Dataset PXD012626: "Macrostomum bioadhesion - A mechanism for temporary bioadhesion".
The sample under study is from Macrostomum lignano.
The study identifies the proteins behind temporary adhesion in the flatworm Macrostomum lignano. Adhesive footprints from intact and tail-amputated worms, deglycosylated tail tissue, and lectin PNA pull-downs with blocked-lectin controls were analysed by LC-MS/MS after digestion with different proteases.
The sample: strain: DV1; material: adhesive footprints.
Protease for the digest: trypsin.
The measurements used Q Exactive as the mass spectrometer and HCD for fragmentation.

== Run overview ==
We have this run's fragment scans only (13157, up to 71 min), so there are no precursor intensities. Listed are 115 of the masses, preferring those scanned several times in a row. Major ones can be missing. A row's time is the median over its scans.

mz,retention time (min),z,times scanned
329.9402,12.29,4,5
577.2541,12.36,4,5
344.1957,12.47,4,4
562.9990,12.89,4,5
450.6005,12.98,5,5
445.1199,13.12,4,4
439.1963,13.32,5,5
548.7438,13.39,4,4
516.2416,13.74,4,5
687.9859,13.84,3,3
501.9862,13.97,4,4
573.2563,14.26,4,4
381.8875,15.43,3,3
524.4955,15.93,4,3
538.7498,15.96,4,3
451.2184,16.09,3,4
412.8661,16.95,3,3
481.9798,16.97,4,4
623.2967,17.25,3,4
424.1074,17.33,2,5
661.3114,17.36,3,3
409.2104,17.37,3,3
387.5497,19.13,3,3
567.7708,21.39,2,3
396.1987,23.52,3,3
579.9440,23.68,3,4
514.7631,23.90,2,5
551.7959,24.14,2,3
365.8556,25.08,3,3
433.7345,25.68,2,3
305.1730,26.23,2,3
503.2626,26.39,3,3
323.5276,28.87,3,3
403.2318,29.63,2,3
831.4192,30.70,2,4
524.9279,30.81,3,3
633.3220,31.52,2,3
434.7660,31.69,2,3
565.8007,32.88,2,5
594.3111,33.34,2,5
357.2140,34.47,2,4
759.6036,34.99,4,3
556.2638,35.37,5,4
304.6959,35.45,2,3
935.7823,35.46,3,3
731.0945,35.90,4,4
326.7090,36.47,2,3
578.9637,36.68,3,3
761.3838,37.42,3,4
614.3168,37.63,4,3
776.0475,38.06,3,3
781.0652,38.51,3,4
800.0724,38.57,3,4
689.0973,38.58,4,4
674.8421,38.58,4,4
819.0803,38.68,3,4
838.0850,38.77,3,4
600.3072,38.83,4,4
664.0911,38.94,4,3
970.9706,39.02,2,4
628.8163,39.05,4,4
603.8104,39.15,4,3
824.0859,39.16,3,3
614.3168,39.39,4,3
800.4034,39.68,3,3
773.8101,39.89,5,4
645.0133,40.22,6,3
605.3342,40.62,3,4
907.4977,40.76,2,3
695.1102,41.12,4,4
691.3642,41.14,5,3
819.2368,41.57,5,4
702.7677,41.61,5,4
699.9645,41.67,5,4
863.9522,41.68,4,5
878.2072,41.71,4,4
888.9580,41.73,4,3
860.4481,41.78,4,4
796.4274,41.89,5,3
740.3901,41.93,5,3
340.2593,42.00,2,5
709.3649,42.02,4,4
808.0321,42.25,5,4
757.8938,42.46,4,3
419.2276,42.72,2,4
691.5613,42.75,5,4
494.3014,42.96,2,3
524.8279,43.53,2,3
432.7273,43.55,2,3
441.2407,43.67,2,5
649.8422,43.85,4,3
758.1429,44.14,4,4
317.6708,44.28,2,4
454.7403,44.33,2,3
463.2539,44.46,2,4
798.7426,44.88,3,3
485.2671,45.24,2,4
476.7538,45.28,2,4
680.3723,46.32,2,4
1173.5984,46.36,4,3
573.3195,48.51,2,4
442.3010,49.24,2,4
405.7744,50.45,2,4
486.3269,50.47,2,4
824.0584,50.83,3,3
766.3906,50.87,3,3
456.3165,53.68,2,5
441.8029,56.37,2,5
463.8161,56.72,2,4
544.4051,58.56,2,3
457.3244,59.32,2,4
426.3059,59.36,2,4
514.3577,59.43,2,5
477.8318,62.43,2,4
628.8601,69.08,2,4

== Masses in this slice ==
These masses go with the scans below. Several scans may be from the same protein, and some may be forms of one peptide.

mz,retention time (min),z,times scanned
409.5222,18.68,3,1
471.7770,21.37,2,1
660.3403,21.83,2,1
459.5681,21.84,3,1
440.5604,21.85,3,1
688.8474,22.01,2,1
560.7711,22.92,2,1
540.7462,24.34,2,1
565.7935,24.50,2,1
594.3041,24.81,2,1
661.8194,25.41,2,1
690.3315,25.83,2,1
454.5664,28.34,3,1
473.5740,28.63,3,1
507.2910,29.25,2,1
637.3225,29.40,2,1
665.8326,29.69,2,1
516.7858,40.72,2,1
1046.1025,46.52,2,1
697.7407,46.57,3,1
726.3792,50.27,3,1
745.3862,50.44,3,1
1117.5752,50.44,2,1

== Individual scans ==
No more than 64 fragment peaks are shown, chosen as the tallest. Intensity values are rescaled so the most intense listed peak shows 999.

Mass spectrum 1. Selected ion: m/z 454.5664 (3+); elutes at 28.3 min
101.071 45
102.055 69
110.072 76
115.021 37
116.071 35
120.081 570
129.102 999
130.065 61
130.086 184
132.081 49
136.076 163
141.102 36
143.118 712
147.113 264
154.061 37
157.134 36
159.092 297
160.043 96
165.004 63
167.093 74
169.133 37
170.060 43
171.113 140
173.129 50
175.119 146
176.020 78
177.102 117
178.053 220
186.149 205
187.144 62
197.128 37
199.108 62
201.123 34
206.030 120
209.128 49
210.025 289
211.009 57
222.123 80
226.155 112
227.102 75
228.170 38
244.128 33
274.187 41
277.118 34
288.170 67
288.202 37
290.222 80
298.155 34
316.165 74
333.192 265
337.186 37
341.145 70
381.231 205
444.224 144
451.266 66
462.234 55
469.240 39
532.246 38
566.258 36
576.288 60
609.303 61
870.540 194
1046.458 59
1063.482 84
Peaks accounted for: y1 147.113; y2 333.192; y3 462.234; y4 609.303; y8 1063.482; y8^2 532.246; b2 171.113; y1-H2O 129.102; y1-NH3 130.086; y2-NH3 316.165; y3-H2O 444.224; y8-NH3 1046.458; b3-H2O^2 141.102; a2 143.118; internal-PEN 341.145; internal-KPEN 469.240; Imm-E 102.055; Imm-F 120.081; Imm-W 159.092
Candidate peptides: {"AVKPENNFEWK": 0.99}

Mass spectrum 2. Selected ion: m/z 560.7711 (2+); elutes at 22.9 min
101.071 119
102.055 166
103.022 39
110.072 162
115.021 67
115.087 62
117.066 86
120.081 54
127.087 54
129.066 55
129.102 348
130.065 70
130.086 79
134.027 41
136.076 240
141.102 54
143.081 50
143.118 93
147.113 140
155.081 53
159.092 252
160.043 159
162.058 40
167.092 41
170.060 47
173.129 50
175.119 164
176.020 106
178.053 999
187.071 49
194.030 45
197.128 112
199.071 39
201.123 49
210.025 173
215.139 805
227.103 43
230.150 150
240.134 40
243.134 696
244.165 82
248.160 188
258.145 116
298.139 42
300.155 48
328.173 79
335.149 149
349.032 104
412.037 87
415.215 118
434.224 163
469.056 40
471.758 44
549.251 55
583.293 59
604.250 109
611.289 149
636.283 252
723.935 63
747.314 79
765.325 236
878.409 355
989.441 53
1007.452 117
Peaks accounted for: y1 147.113; y2 248.160; y4 434.224; y5 549.251; y6 636.283; y7 765.325; y8 878.409; y9 1007.452; b2 243.134; y1-H2O 129.102; y1-NH3 130.086; y2-H2O 230.150; y7-H2O 747.314; y9-H2O 989.441; a2 215.139; Imm-E 102.055
Candidate peptides: {"IEIESDGETK": 0.99}

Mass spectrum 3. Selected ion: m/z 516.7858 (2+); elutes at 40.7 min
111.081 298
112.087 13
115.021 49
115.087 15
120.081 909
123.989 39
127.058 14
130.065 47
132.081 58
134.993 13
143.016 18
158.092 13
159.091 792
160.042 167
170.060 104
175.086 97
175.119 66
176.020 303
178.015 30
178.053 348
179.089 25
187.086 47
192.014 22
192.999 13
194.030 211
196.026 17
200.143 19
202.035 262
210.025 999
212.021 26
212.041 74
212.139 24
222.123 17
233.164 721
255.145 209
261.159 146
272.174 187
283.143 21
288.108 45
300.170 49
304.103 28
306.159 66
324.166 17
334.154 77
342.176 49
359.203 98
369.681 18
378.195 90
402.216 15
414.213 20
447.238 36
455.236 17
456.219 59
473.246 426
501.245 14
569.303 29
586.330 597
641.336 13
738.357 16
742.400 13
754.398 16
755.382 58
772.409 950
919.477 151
Peaks accounted for: y1 175.119; y2 272.174; y3 359.203; y4 473.246; y5 586.330; y6 772.409; y7 919.477; b2 261.159; b3 447.238; y1-NH3 158.092; y2-NH3 255.145; y3-NH3 342.176; y4-H2O 455.236; y4-NH3 456.219; y5-NH3 569.303; y6-H2O 754.398; y6-NH3 755.382; y6-NH3^2 378.195; a2 233.164; internal-WL 300.170; internal-FW-CO 306.159; internal-FW 334.154; internal-WLN 414.213; internal-WLNS 501.245; Imm-R-NH3 112.087; Imm-F 120.081; Imm-W 159.091
Candidate peptides: {"LFWLNSPR": 0.99}

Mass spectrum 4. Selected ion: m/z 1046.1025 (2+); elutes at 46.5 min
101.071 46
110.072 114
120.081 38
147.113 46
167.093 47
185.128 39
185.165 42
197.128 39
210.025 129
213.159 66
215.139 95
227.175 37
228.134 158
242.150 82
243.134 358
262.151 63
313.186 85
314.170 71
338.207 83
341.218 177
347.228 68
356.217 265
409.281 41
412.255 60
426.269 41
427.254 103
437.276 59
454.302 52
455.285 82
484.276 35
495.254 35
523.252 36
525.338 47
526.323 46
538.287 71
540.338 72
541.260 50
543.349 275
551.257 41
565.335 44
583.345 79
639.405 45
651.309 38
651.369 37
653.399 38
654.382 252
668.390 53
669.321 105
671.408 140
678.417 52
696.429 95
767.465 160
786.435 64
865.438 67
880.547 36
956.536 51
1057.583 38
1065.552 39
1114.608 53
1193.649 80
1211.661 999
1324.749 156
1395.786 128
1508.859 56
Peaks accounted for: y1 147.113; y3 347.228; y5 543.349; y6 671.408; y7 786.435; y9 956.536; y10 1057.583; y11 1114.608; y12 1211.661; y13 1324.749; y14 1395.786; y15 1508.859; b2 243.134; b3 356.217; b4 455.285; b5 583.345; b6 696.429; b7 767.465; b8 880.547; y5-H2O 525.338; y5-NH3 526.323; y6-H2O 653.399; y6-NH3 654.382; y12-H2O 1193.649; b3-H2O 338.207; b4-H2O 437.276; b5-H2O 565.335; b6-H2O 678.417; a2 215.139; internal-LA 185.128; internal-IV-CO 185.165; internal-PV 197.128; internal-IV 213.159; internal-LI 227.175; internal-VQ 228.134; internal-QL 242.150; internal-QLA 313.186; internal-IVQ 341.218; internal-VQLA 412.255; internal-QLAL 426.269; internal-LIVQ 454.302; internal-PGTGID 541.260; Imm-Q 101.071
Candidate peptides: {"ELIVQLALPGTGIDQPVSLK": 0.99}

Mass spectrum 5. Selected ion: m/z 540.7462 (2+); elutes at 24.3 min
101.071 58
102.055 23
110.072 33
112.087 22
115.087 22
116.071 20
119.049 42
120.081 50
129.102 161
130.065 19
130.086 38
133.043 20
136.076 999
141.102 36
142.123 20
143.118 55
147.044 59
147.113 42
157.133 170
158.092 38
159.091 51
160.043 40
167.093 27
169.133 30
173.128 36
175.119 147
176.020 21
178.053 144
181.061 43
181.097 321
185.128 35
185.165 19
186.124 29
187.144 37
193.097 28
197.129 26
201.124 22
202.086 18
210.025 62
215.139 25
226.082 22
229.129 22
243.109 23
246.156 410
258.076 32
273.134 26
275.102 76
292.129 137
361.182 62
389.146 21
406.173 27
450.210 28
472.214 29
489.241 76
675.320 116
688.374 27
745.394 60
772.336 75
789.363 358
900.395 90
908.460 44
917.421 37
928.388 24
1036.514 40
Peaks accounted for: y1 175.119; y2 246.156; y3 361.182; y4 489.241; y5 675.320; y6 789.363; y7 917.421; b2 292.129; b3 406.173; y1-NH3 158.092; y2-NH3 229.129; y4-NH3 472.214; y6-NH3 772.336; y7-NH3 900.395; y7-H2O^2 450.210; b2-NH3 275.102; b3-NH3 389.146; internal-QN 243.109; Imm-Q 101.071; Imm-R-NH3 112.087; Imm-Y 136.076; Imm-W 159.091
Candidate peptides: {"YQNWQDAR": 0.99}

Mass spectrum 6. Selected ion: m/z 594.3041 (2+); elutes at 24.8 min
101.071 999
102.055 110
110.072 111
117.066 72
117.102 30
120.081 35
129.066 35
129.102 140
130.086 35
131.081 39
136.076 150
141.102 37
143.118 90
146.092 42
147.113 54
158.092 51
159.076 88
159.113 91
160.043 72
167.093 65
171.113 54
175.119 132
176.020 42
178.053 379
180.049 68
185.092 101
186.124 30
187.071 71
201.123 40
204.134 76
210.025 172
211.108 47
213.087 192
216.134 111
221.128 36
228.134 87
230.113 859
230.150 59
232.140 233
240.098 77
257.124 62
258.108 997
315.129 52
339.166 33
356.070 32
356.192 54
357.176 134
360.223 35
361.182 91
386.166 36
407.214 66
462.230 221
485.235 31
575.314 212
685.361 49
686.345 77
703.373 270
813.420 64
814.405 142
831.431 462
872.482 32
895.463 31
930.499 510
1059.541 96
Peaks accounted for: y1 175.119; y2 232.140; y3 361.182; y4 462.230; y5 575.314; y6 703.373; y7 831.431; y8 930.499; y9 1059.541; b1 129.066; b2 258.108; b3 357.176; b4 485.235; y1-NH3 158.092; y6-H2O 685.361; y6-NH3 686.345; y7-H2O 813.420; y7-NH3 814.405; y7-H2O^2 407.214; b2-H2O 240.098; b3-H2O 339.166; a1 101.071; a2 230.113; internal-EG-CO 159.076; internal-EG 187.071; internal-VQ 228.134; internal-QQ 257.124; internal-VQQ 356.192; Imm-E 102.055
Candidate peptides: {"(cam)-AEVQQLTEGR": 0.80}

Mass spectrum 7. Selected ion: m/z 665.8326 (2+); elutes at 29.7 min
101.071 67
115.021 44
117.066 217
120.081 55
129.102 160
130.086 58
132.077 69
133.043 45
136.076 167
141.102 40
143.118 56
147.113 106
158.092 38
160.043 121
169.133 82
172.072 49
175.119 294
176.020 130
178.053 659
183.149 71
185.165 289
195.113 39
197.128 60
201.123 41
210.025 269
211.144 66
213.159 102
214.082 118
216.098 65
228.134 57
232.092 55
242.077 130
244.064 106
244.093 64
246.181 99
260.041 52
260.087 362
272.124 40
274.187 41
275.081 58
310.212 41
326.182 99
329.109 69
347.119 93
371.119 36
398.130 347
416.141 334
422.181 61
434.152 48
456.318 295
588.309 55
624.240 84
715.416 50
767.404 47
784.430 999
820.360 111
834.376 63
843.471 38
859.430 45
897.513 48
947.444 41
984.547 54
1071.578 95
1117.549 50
Peaks accounted for: y1 175.119; y5 588.309; y7 784.430; y8 897.513; y9 984.547; y10 1071.578; b2 260.087; b3 347.119; b4 434.152; y1-NH3 158.092; y7-NH3 767.404; b2-H2O 242.077; b3-H2O 329.109; b4-H2O 416.141; a1 117.066; a2 232.092; internal-IPV 310.212
Candidate peptides: {"(cam)-SDSSIPVANIDR": 0.65, "SD(cam)SSIPVANIDR": 0.05}
The doubt is over which residue is modified.

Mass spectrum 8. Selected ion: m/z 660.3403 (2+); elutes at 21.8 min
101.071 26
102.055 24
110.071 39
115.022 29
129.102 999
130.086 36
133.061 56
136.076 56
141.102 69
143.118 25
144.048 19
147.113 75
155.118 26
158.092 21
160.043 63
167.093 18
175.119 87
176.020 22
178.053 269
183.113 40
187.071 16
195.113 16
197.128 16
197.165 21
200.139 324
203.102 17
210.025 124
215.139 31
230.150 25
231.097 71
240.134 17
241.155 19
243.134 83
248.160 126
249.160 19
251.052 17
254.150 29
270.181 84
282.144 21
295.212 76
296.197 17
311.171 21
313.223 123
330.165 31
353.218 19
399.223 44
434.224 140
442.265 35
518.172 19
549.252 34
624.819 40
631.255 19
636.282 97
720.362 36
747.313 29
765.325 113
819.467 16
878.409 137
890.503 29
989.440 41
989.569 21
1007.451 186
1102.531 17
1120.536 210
Against scan 2, the neutral mass is about 199.14 Da heavier. Recurring here: scan 2's y1, y2, y4, y5, y6, y7, y8 and y9. Shifted by that mass: scan 2's b2 to 442.265 (b4 here).
Peaks accounted for: y1 147.113; y2 248.160; y4 434.224; y5 549.252; y6 636.282; y7 765.325; y8 878.409; y9 1007.451; y10 1120.536; y11^2 624.819; b2 200.139; b3 313.223; b4 442.265; y1-H2O 129.102; y1-NH3 130.086; y2-H2O 230.150; y7-H2O 747.313; y9-H2O 989.440; y10-H2O 1102.531; b2-NH3 183.113; b3-H2O 295.212; b3-NH3 296.197; internal-GE 187.071; internal-ET-CO 203.102; internal-IE-CO 215.139; internal-ET 231.097; internal-IE 243.134; internal-IES 330.165; Imm-E 102.055
Candidate peptides: {"AKIEIESDGETK": 0.99}

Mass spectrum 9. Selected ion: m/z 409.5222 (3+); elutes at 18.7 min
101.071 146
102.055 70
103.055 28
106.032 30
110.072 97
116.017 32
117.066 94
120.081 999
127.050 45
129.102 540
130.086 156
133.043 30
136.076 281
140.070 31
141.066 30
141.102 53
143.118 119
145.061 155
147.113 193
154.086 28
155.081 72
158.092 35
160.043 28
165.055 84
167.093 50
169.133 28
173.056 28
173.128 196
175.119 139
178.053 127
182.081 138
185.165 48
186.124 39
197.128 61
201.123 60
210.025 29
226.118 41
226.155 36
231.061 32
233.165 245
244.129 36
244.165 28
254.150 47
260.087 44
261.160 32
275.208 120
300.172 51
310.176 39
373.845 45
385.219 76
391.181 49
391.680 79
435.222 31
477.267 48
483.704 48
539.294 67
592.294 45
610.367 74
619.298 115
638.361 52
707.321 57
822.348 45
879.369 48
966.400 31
Peaks accounted for: y1 147.113; y2 275.208; y4 477.267; y5 592.294; y6 707.321; y7 822.348; y8 879.369; y9 966.400; y9^2 483.704; b2 261.160; y1-H2O 129.102; y1-NH3 130.086; a2 233.165; internal-SGD 260.087; Imm-F 120.081
Candidate peptides: {"FLSGDDDSDKK": 0.99}

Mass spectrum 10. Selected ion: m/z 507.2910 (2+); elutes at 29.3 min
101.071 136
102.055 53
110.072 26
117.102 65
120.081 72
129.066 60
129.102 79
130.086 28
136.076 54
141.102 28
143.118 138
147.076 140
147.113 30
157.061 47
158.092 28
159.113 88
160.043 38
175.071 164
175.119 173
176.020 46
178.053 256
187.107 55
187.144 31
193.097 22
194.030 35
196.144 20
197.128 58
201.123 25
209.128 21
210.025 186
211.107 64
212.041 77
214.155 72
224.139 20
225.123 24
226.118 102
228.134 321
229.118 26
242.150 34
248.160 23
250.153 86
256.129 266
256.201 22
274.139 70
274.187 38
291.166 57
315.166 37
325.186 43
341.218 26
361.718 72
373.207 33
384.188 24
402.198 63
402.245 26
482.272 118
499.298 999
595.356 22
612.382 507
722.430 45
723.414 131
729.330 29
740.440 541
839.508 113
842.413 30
Peaks accounted for: y1 175.119; y2 274.187; y3 402.245; y4 499.298; y4^2 250.153; y5 612.382; y6 740.440; y7 839.508; b2 175.071; b3 274.139; b4 402.198; y1-NH3 158.092; y4-NH3 482.272; y5-NH3 595.356; y6-NH3 723.414; b2-H2O 157.061; b3-H2O 256.129; b4-H2O 384.188; a2 147.076; internal-SV-CO 159.113; internal-SV 187.107; internal-QL-CO 214.155; internal-PQ 226.118; internal-VQ 228.134; internal-QL 242.150; internal-SVQ 315.166; internal-PQV 325.186; internal-VQL 341.218; Imm-Q 101.071
Candidate peptides: {"SSVQLPQVR": 0.99}

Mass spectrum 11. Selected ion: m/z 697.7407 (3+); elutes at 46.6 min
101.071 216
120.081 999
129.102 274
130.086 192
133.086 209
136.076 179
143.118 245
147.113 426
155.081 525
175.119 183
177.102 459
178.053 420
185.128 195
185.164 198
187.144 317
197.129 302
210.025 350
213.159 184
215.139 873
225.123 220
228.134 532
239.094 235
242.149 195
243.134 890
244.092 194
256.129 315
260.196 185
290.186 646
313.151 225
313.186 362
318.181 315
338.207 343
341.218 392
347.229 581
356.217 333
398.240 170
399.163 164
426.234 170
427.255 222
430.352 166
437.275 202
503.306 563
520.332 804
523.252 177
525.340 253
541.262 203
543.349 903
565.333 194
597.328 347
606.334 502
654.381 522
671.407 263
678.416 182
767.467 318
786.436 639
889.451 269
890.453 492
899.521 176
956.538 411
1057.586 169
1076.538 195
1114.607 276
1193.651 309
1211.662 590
Same neutral mass as scan 4, in a different charge state and at about the same time. The peaks in common include that scan's y3, y5, y6, y7, y9, y10, y11 and y12.
Peaks accounted for: y1 147.113; y2 260.196; y3 347.229; y5 543.349; y6 671.407; y7 786.436; y8 899.521; y9 956.538; y10 1057.586; y11 1114.607; y12 1211.662; y12^2 606.334; b2 243.134; b3 356.217; b7 767.467; y1-H2O 129.102; y1-NH3 130.086; y5-H2O 525.340; y6-NH3 654.381; y12-H2O 1193.651; y12-H2O^2 597.328; b2-H2O 225.123; b3-H2O 338.207; b4-H2O 437.275; b5-H2O 565.333; b6-H2O 678.416; a2 215.139; internal-PG 155.081; internal-LA 185.128; internal-IV-CO 185.164; internal-PV 197.129; internal-IV 213.159; internal-VQ 228.134; internal-QL 242.149; internal-DQ 244.092; internal-PGT 256.129; internal-PGTG 313.151; internal-QLA 313.186; internal-IVQ 341.218; internal-PGTGI 426.234; internal-PGTGID 541.262; Imm-Q 101.071
Candidate peptides: {"ELIVQLALPGTGIDQPVSLK": 0.99}

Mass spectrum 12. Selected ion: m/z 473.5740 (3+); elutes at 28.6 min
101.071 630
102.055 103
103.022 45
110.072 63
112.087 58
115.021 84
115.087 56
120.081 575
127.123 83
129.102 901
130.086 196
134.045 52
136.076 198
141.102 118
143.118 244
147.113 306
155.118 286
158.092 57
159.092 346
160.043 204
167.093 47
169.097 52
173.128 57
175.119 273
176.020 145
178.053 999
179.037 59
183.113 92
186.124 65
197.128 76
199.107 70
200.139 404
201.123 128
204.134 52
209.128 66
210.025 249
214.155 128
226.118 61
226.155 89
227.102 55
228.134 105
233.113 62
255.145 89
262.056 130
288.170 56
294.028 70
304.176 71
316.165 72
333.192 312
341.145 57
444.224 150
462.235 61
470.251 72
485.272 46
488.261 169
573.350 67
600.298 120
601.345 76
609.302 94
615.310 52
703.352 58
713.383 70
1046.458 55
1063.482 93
Relative to scan 1, this peptide measures about 57.02 Da heavier. The peaks in common include that scan's y1, y2, y3, y4 and y8. Moved by the same mass: scan 1's b2 to 228.134.
Peaks accounted for: y1 147.113; y2 333.192; y3 462.235; y4 609.302; y8 1063.482; b2 228.134; y1-H2O 129.102; y1-NH3 130.086; y2-NH3 316.165; y3-H2O 444.224; y8-NH3 1046.458; a1 101.071; a2 200.139; internal-PEN 341.145; Imm-E 102.055; Imm-F 120.081; Imm-W 159.092
Candidate peptides: {"(cam)-AVKPENNFEWK": 0.70}

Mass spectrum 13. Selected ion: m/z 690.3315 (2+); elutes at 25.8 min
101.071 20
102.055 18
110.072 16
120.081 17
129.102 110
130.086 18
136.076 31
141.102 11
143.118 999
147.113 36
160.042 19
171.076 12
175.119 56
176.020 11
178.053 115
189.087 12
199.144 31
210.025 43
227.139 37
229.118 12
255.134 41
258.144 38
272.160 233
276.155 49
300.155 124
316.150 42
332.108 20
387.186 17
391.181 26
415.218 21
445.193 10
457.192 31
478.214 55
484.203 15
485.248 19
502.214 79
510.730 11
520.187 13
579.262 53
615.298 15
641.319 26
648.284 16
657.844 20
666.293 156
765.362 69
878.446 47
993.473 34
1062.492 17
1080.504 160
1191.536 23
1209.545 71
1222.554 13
Peaks accounted for: y1 147.113; y2 276.155; y3 391.181; y4 478.214; y5 579.262; y6 666.293; y7 765.362; y8 878.446; y9 993.473; y10 1080.504; y11 1209.545; b2 300.155; b3 387.186; b4 502.214; b5 615.298; y1-H2O 129.102; y1-NH3 130.086; y2-H2O 258.144; y6-H2O 648.284; y10-H2O 1062.492; y11-H2O 1191.536; b4-H2O 484.203; a1 143.118; a2 272.160; internal-ST-H2O 171.076; internal-ST 189.087; internal-DL 229.118; internal-SDL 316.150; internal-ESD 332.108; internal-SDLV 415.218; internal-ESDL 445.193; Imm-E 102.055
Candidate peptides: {"(cam)-IESDLVSTSDEK": 0.80}

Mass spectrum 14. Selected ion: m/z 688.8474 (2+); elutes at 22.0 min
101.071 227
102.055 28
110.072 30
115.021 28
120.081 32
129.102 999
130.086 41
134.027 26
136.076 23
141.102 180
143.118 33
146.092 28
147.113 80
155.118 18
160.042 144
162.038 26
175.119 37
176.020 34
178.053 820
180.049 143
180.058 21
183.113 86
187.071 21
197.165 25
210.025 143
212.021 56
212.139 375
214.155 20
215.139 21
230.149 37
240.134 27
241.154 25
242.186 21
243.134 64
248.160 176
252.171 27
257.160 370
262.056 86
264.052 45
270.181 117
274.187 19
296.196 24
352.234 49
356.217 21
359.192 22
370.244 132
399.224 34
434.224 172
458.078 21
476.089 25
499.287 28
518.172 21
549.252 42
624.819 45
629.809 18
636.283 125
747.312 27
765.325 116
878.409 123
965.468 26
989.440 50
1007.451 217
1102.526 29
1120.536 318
Against scan 8, the neutral mass is about 57.01 Da heavier. The peaks in common include scan 8's y4, y5, y6, y7, y8, y9, y10 and y11^2. Moved by the same mass: scan 8's b2 to 257.160, b3 to 370.244, b4 to 499.287.
Peaks accounted for: y1 147.113; y2 248.160; y4 434.224; y5 549.252; y6 636.283; y7 765.325; y8 878.409; y9 1007.451; y10 1120.536; y11^2 624.819; b2 257.160; b3 370.244; b4 499.287; y1-H2O 129.102; y1-NH3 130.086; y2-H2O 230.149; y3-H2O 359.192; y7-H2O 747.312; y9-H2O 989.440; y10-H2O 1102.526; b2-NH3 240.134; b3-H2O 352.234; a1 101.071; internal-IEI 356.217; Imm-E 102.055
Candidate peptides: {"(cam)-AKIEIESDGETK": 0.85}

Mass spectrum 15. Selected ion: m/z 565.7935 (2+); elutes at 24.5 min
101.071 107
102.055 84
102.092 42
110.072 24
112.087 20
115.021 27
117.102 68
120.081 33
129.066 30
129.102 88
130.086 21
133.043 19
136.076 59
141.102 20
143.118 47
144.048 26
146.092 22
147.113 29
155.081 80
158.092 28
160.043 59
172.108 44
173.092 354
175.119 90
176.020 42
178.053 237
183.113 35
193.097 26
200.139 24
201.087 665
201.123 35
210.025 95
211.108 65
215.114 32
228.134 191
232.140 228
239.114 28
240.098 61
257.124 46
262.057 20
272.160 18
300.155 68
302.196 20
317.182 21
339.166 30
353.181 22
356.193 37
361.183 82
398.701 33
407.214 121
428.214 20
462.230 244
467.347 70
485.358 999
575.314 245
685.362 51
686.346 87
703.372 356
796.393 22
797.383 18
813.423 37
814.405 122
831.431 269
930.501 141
Peaks accounted for: y1 175.119; y2 232.140; y3 361.183; y4 462.230; y5 575.314; y6 703.372; y7 831.431; y8 930.501; b2 201.087; b3 300.155; b4 428.214; y1-NH3 158.092; y2-NH3 215.114; y6-H2O 685.362; y6-NH3 686.346; y7-H2O 813.423; y7-NH3 814.405; y7-H2O^2 407.214; a2 173.092; a3 272.160; internal-VQ-CO 200.139; internal-VQ 228.134; internal-QQ 257.124; internal-VQQ 356.193; Imm-Q 101.071; Imm-E 102.055; Imm-R-NH3 112.087
Candidate peptides: {"AEVQQLTEGR": 0.99}

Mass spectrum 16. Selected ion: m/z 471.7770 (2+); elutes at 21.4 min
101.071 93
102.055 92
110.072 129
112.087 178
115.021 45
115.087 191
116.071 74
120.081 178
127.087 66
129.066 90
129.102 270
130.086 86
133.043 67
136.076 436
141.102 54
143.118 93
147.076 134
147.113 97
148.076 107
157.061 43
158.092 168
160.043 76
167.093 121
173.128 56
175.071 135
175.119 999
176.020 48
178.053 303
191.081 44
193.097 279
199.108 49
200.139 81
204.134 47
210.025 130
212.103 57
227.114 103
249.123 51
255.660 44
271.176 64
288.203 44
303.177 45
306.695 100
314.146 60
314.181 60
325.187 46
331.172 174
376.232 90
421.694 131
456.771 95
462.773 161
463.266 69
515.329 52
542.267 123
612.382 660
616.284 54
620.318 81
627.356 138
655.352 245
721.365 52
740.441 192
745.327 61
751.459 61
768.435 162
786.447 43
Peaks accounted for: y1 175.119; y2 288.203; y4 515.329; y5 612.382; y5^2 306.695; b2 175.071; b3 331.172; b5 542.267; b6 655.352; b7 768.435; y1-NH3 158.092; y2-NH3 271.176; y6-NH3 751.459; y6-NH3^2 376.232; b2-H2O 157.061; b3-NH3 314.146; a2 147.076; a3 303.177; a6 627.356; a7 740.441; parent-H2O^2 462.773; parent-NH3^2 463.266; internal-PN 212.103; internal-PNL 325.187; Imm-R-NH3 112.087
Candidate peptides: {"SSRPNLLR": 0.99}

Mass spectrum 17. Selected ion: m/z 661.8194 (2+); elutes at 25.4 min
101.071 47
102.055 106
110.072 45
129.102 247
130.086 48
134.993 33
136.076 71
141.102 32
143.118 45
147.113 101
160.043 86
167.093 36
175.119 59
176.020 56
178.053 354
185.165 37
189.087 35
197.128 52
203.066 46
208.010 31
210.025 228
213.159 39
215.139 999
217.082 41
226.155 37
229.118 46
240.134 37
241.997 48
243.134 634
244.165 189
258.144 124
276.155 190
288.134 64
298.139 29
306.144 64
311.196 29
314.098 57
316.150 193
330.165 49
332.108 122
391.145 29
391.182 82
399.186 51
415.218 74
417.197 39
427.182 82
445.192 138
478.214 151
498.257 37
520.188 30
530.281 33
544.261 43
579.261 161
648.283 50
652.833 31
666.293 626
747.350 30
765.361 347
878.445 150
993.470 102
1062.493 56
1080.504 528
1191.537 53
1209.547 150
Peaks accounted for: y1 147.113; y2 276.155; y3 391.182; y4 478.214; y5 579.261; y6 666.293; y7 765.361; y8 878.445; y9 993.470; y10 1080.504; y11 1209.547; b2 243.134; b3 330.165; b4 445.192; y1-H2O 129.102; y1-NH3 130.086; y2-H2O 258.144; y6-H2O 648.283; y7-H2O 747.350; y10-H2O 1062.493; y11-H2O 1191.537; b4-H2O 427.182; a2 215.139; a4 417.197; internal-LV-CO 185.165; internal-ST 189.087; internal-SD 203.066; internal-LV 213.159; internal-ES 217.082; internal-DL 229.118; internal-SDL-H2O 298.139; internal-ESD-H2O 314.098; internal-SDL 316.150; internal-ESD 332.108; internal-STSD 391.145; internal-SDLV 415.218; Imm-E 102.055
Candidate peptides: {"IESDLVSTSDEK": 0.99}

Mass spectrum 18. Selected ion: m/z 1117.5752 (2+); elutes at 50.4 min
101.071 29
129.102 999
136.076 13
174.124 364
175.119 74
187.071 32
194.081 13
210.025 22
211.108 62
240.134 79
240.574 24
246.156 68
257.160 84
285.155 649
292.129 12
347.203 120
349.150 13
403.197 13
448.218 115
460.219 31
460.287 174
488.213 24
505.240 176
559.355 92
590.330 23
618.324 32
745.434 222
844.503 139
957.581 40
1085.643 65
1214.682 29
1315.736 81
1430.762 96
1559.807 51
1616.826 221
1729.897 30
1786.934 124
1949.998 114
Peaks accounted for: y1 175.119; y2 246.156; y3 347.203; y4 460.287; y5 559.355; y6 745.434; y7 844.503; y8 957.581; y9 1085.643; y10 1214.682; y11 1315.736; y12 1430.762; y13 1559.807; y14 1616.826; y15 1729.897; y16 1786.934; y17 1949.998; b2 285.155; b3 448.218; b4 505.240; b5 618.324; b4-NH3 488.213; a1 129.102; a2 257.160; a5 590.330; internal-GE 187.071; internal-QY 292.129; internal-QYG 349.150; Imm-Q 101.071; Imm-Y 136.076
Candidate peptides: {"(cam)-VQYGLGEDTEQIVWVLTAR": 0.70}

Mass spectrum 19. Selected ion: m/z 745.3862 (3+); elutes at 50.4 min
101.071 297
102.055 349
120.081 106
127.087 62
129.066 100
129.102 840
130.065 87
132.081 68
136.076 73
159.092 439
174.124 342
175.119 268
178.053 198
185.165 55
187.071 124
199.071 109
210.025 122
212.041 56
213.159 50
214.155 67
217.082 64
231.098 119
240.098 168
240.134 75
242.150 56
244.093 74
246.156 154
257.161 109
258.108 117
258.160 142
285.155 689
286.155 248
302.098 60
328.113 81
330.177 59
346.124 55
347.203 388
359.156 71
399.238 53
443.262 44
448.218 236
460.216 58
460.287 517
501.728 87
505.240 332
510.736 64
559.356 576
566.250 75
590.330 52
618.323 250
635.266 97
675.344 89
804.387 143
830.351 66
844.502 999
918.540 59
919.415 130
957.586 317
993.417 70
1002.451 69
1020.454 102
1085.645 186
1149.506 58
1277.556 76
Peaks accounted for: y1 175.119; y2 246.156; y3 347.203; y4 460.287; y5 559.356; y7 844.502; y8 957.586; y9 1085.645; b2 285.155; b3 448.218; b4 505.240; b5 618.323; b6 675.344; b7 804.387; b8 919.415; b9 1020.454; b10 1149.506; b11 1277.556; y3-NH3 330.177; y4-NH3 443.262; b9-H2O 1002.451; a1 129.102; a2 257.161; a5 590.330; internal-IV-CO 185.165; internal-GE 187.071; internal-DT-H2O 199.071; internal-IV 213.159; internal-QI-CO 214.155; internal-DT 217.082; internal-TE 231.098; internal-EQ-H2O 240.098; internal-QI 242.150; internal-EQ 258.108; internal-VW-CO 258.160; internal-VW 286.155; internal-GED 302.098; internal-EDT-H2O 328.113; internal-EDT 346.124; internal-TEQ 359.156; internal-IVW 399.238; Imm-Q 101.071; Imm-E 102.055; Imm-Y 136.076; Imm-W 159.092
Candidate peptides: {"(cam)-VQYGLGEDTEQIVWVLTAR": 0.70}

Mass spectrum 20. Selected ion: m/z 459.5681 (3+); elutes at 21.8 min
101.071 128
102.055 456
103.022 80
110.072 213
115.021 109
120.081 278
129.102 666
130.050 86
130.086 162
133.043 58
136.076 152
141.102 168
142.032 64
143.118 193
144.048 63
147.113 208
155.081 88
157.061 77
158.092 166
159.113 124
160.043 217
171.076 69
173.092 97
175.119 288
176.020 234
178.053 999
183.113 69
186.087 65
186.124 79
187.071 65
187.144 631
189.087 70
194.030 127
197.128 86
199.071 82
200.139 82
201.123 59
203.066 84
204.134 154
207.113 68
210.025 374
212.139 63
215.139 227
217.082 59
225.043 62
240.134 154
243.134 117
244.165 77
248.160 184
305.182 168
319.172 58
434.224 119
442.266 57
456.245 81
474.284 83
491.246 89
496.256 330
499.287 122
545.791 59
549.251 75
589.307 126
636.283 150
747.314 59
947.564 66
Peaks accounted for: y1 147.113; y2 248.160; y4 434.224; y5 549.251; y6 636.283; b4 499.287; y1-H2O 129.102; y1-NH3 130.086; y7-H2O 747.314; b2-NH3 240.134; b2-H2O^2 120.081; a1 101.071; Imm-E 102.055
Candidate peptides: {"(cam)-AKIEIESDGETK": 0.35, "AKIE(cam)IESDGETK": 0.25}
The doubt is over which residue is modified.

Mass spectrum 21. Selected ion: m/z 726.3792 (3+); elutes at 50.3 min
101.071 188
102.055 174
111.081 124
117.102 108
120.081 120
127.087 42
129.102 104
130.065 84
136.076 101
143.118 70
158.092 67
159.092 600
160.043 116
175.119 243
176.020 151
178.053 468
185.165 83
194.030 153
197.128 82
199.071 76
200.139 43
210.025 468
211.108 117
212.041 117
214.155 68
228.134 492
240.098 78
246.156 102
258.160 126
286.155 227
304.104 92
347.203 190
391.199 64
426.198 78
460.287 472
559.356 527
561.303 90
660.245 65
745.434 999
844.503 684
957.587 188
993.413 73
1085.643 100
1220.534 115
Peaks accounted for: y1 175.119; y2 246.156; y3 347.203; y4 460.287; y5 559.356; y6 745.434; y7 844.503; y8 957.587; y9 1085.643; b2 228.134; b3 391.199; b5 561.303; b11 1220.534; y1-NH3 158.092; b2-NH3 211.108; a2 200.139; internal-VW-CO 258.160; internal-VW 286.155; Imm-Q 101.071; Imm-E 102.055; Imm-Y 136.076; Imm-W 159.092
Candidate peptides: {"VQYGLGEDTEQIVWVLTAR": 0.99}

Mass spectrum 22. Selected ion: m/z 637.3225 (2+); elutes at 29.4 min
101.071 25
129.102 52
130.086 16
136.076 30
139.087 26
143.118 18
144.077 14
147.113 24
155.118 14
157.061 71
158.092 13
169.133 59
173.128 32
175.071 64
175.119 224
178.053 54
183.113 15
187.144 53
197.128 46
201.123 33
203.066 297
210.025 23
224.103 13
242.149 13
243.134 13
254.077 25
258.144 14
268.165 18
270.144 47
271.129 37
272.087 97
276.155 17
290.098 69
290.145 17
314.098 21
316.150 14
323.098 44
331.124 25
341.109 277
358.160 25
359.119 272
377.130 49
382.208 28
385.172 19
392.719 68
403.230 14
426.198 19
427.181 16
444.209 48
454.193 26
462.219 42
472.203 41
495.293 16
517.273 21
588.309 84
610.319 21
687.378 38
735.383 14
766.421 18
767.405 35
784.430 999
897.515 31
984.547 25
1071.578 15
Peaks accounted for: y1 175.119; y2 290.145; y3 403.230; y4 517.273; y5 588.309; y6 687.378; y7 784.430; y7^2 392.719; y8 897.515; y9 984.547; y10 1071.578; b2 203.066; b3 290.098; b4 377.130; y1-NH3 158.092; y7-H2O 766.421; y7-NH3 767.405; b3-H2O 272.087; b4-H2O 359.119; b5-H2O 472.203; a2 175.071; internal-PV-CO 169.133; internal-SI-CO 173.128; internal-SI-H2O 183.113; internal-PV 197.128; internal-SI 201.123; internal-PVA 268.165; internal-PVAN 382.208; internal-PVANI 495.293; internal-PVANID 610.319
Candidate peptides: {"SDSSIPVANIDR": 0.99}

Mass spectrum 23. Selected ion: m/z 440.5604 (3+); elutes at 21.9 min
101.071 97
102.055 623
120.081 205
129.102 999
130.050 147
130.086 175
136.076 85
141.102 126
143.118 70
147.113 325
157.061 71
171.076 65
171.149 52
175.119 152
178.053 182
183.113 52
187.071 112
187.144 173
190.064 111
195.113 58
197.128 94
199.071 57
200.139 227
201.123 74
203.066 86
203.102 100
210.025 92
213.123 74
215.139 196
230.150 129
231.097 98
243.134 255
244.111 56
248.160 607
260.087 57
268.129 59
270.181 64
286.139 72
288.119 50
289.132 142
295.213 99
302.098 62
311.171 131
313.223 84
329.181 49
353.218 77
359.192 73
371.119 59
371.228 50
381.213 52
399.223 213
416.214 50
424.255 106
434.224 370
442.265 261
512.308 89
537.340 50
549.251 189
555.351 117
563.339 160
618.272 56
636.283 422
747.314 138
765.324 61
Same neutral mass as scan 8, at another charge and at about the same time. Recurring here: that scan's b3, b4, y1, y2, y4, y5, y6 and y7.
Peaks accounted for: y1 147.113; y2 248.160; y4 434.224; y5 549.251; y6 636.283; y7 765.324; b2 200.139; b3 313.223; b4 442.265; b5 555.351; y1-H2O 129.102; y1-NH3 130.086; y2-H2O 230.150; y3-H2O 359.192; y4-H2O 416.214; y6-H2O 618.272; y7-H2O 747.314; b2-NH3 183.113; b3-H2O 295.213; b4-H2O 424.255; b4-NH3^2 213.123; b5-H2O 537.340; internal-SDG 260.087; internal-GET 288.119; internal-DGE 302.098; internal-KIE-H2O 353.218; internal-KIE 371.228; Imm-E 102.055
Candidate peptides: {"AKIEIESDGETK": 0.99}

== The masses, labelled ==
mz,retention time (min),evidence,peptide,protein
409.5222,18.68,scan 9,FLSGDDDSDKK,VWFD domain-containing protein (A0A1I8GGF5)
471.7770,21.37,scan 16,SSRPNLLR,VWFD domain-containing protein (A0A1I8GGF5)
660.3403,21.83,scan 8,AKIEIESDGETK,VWFD domain-containing protein (A0A1I8GGF5)
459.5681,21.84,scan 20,(cam)-AKIEIESDGETK (only a guess),"VWFD domain-containing protein (A0A1I8GGF5), if the peptide is right"
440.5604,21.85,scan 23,AKIEIESDGETK,VWFD domain-containing protein (A0A1I8GGF5)
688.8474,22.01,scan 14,(cam)-AKIEIESDGETK,VWFD domain-containing protein (A0A1I8GGF5)
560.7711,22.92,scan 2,IEIESDGETK,VWFD domain-containing protein (A0A1I8GGF5)
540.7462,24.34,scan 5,YQNWQDAR,VWFD domain-containing protein (A0A1I8GGF5)
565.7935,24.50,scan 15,AEVQQLTEGR,VWFD domain-containing protein (A0A1I8GGF5)
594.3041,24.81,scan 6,(cam)-AEVQQLTEGR (uncertain),"VWFD domain-containing protein (A0A1I8GGF5), if the peptide is right"
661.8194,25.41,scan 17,IESDLVSTSDEK,VWFD domain-containing protein (A0A1I8GGF5)
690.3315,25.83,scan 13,(cam)-IESDLVSTSDEK (uncertain),"VWFD domain-containing protein (A0A1I8GGF5), if the peptide is right"
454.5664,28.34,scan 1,AVKPENNFEWK,VWFD domain-containing protein (A0A1I8GGF5)
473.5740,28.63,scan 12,(cam)-AVKPENNFEWK (uncertain),"VWFD domain-containing protein (A0A1I8GGF5), if the peptide is right"
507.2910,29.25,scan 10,SSVQLPQVR,VWFD domain-containing protein (A0A1I8GGF5)
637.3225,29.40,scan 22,SDSSIPVANIDR,VWFD domain-containing protein (A0A1I8GGF5)
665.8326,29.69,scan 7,(cam)-SDSSIPVANIDR (uncertain),"VWFD domain-containing protein (A0A1I8GGF5), if the peptide is right"
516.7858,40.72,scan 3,LFWLNSPR,VWFD domain-containing protein (A0A1I8GGF5)
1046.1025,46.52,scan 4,ELIVQLALPGTGIDQPVSLK,VWFD domain-containing protein (A0A1I8GGF5)
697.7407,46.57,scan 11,ELIVQLALPGTGIDQPVSLK,VWFD domain-containing protein (A0A1I8GGF5)
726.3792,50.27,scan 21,VQYGLGEDTEQIVWVLTAR,VWFD domain-containing protein (A0A1I8GGF5)
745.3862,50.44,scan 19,(cam)-VQYGLGEDTEQIVWVLTAR (uncertain),"VWFD domain-containing protein (A0A1I8GGF5), if the peptide is right"
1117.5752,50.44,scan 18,(cam)-VQYGLGEDTEQIVWVLTAR (uncertain),"VWFD domain-containing protein (A0A1I8GGF5), if the peptide is right"

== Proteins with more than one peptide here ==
- Scans 1, 2, 3, 4, 5, 8, 9, 10, 11, 14, 15, 16, 17, 21, 22 and 23: 13 peptides of VWFD domain-containing protein (A0A1I8GGF5). These scans cover residues 2105-2124, 2140-2159, 2217-2236, 2254-2261, 2345-2356, 2407-2447 and 2451-2469 of its 3924 residues. Scans 6, 7, 12, 13, 18, 19 and 20 may belong here too.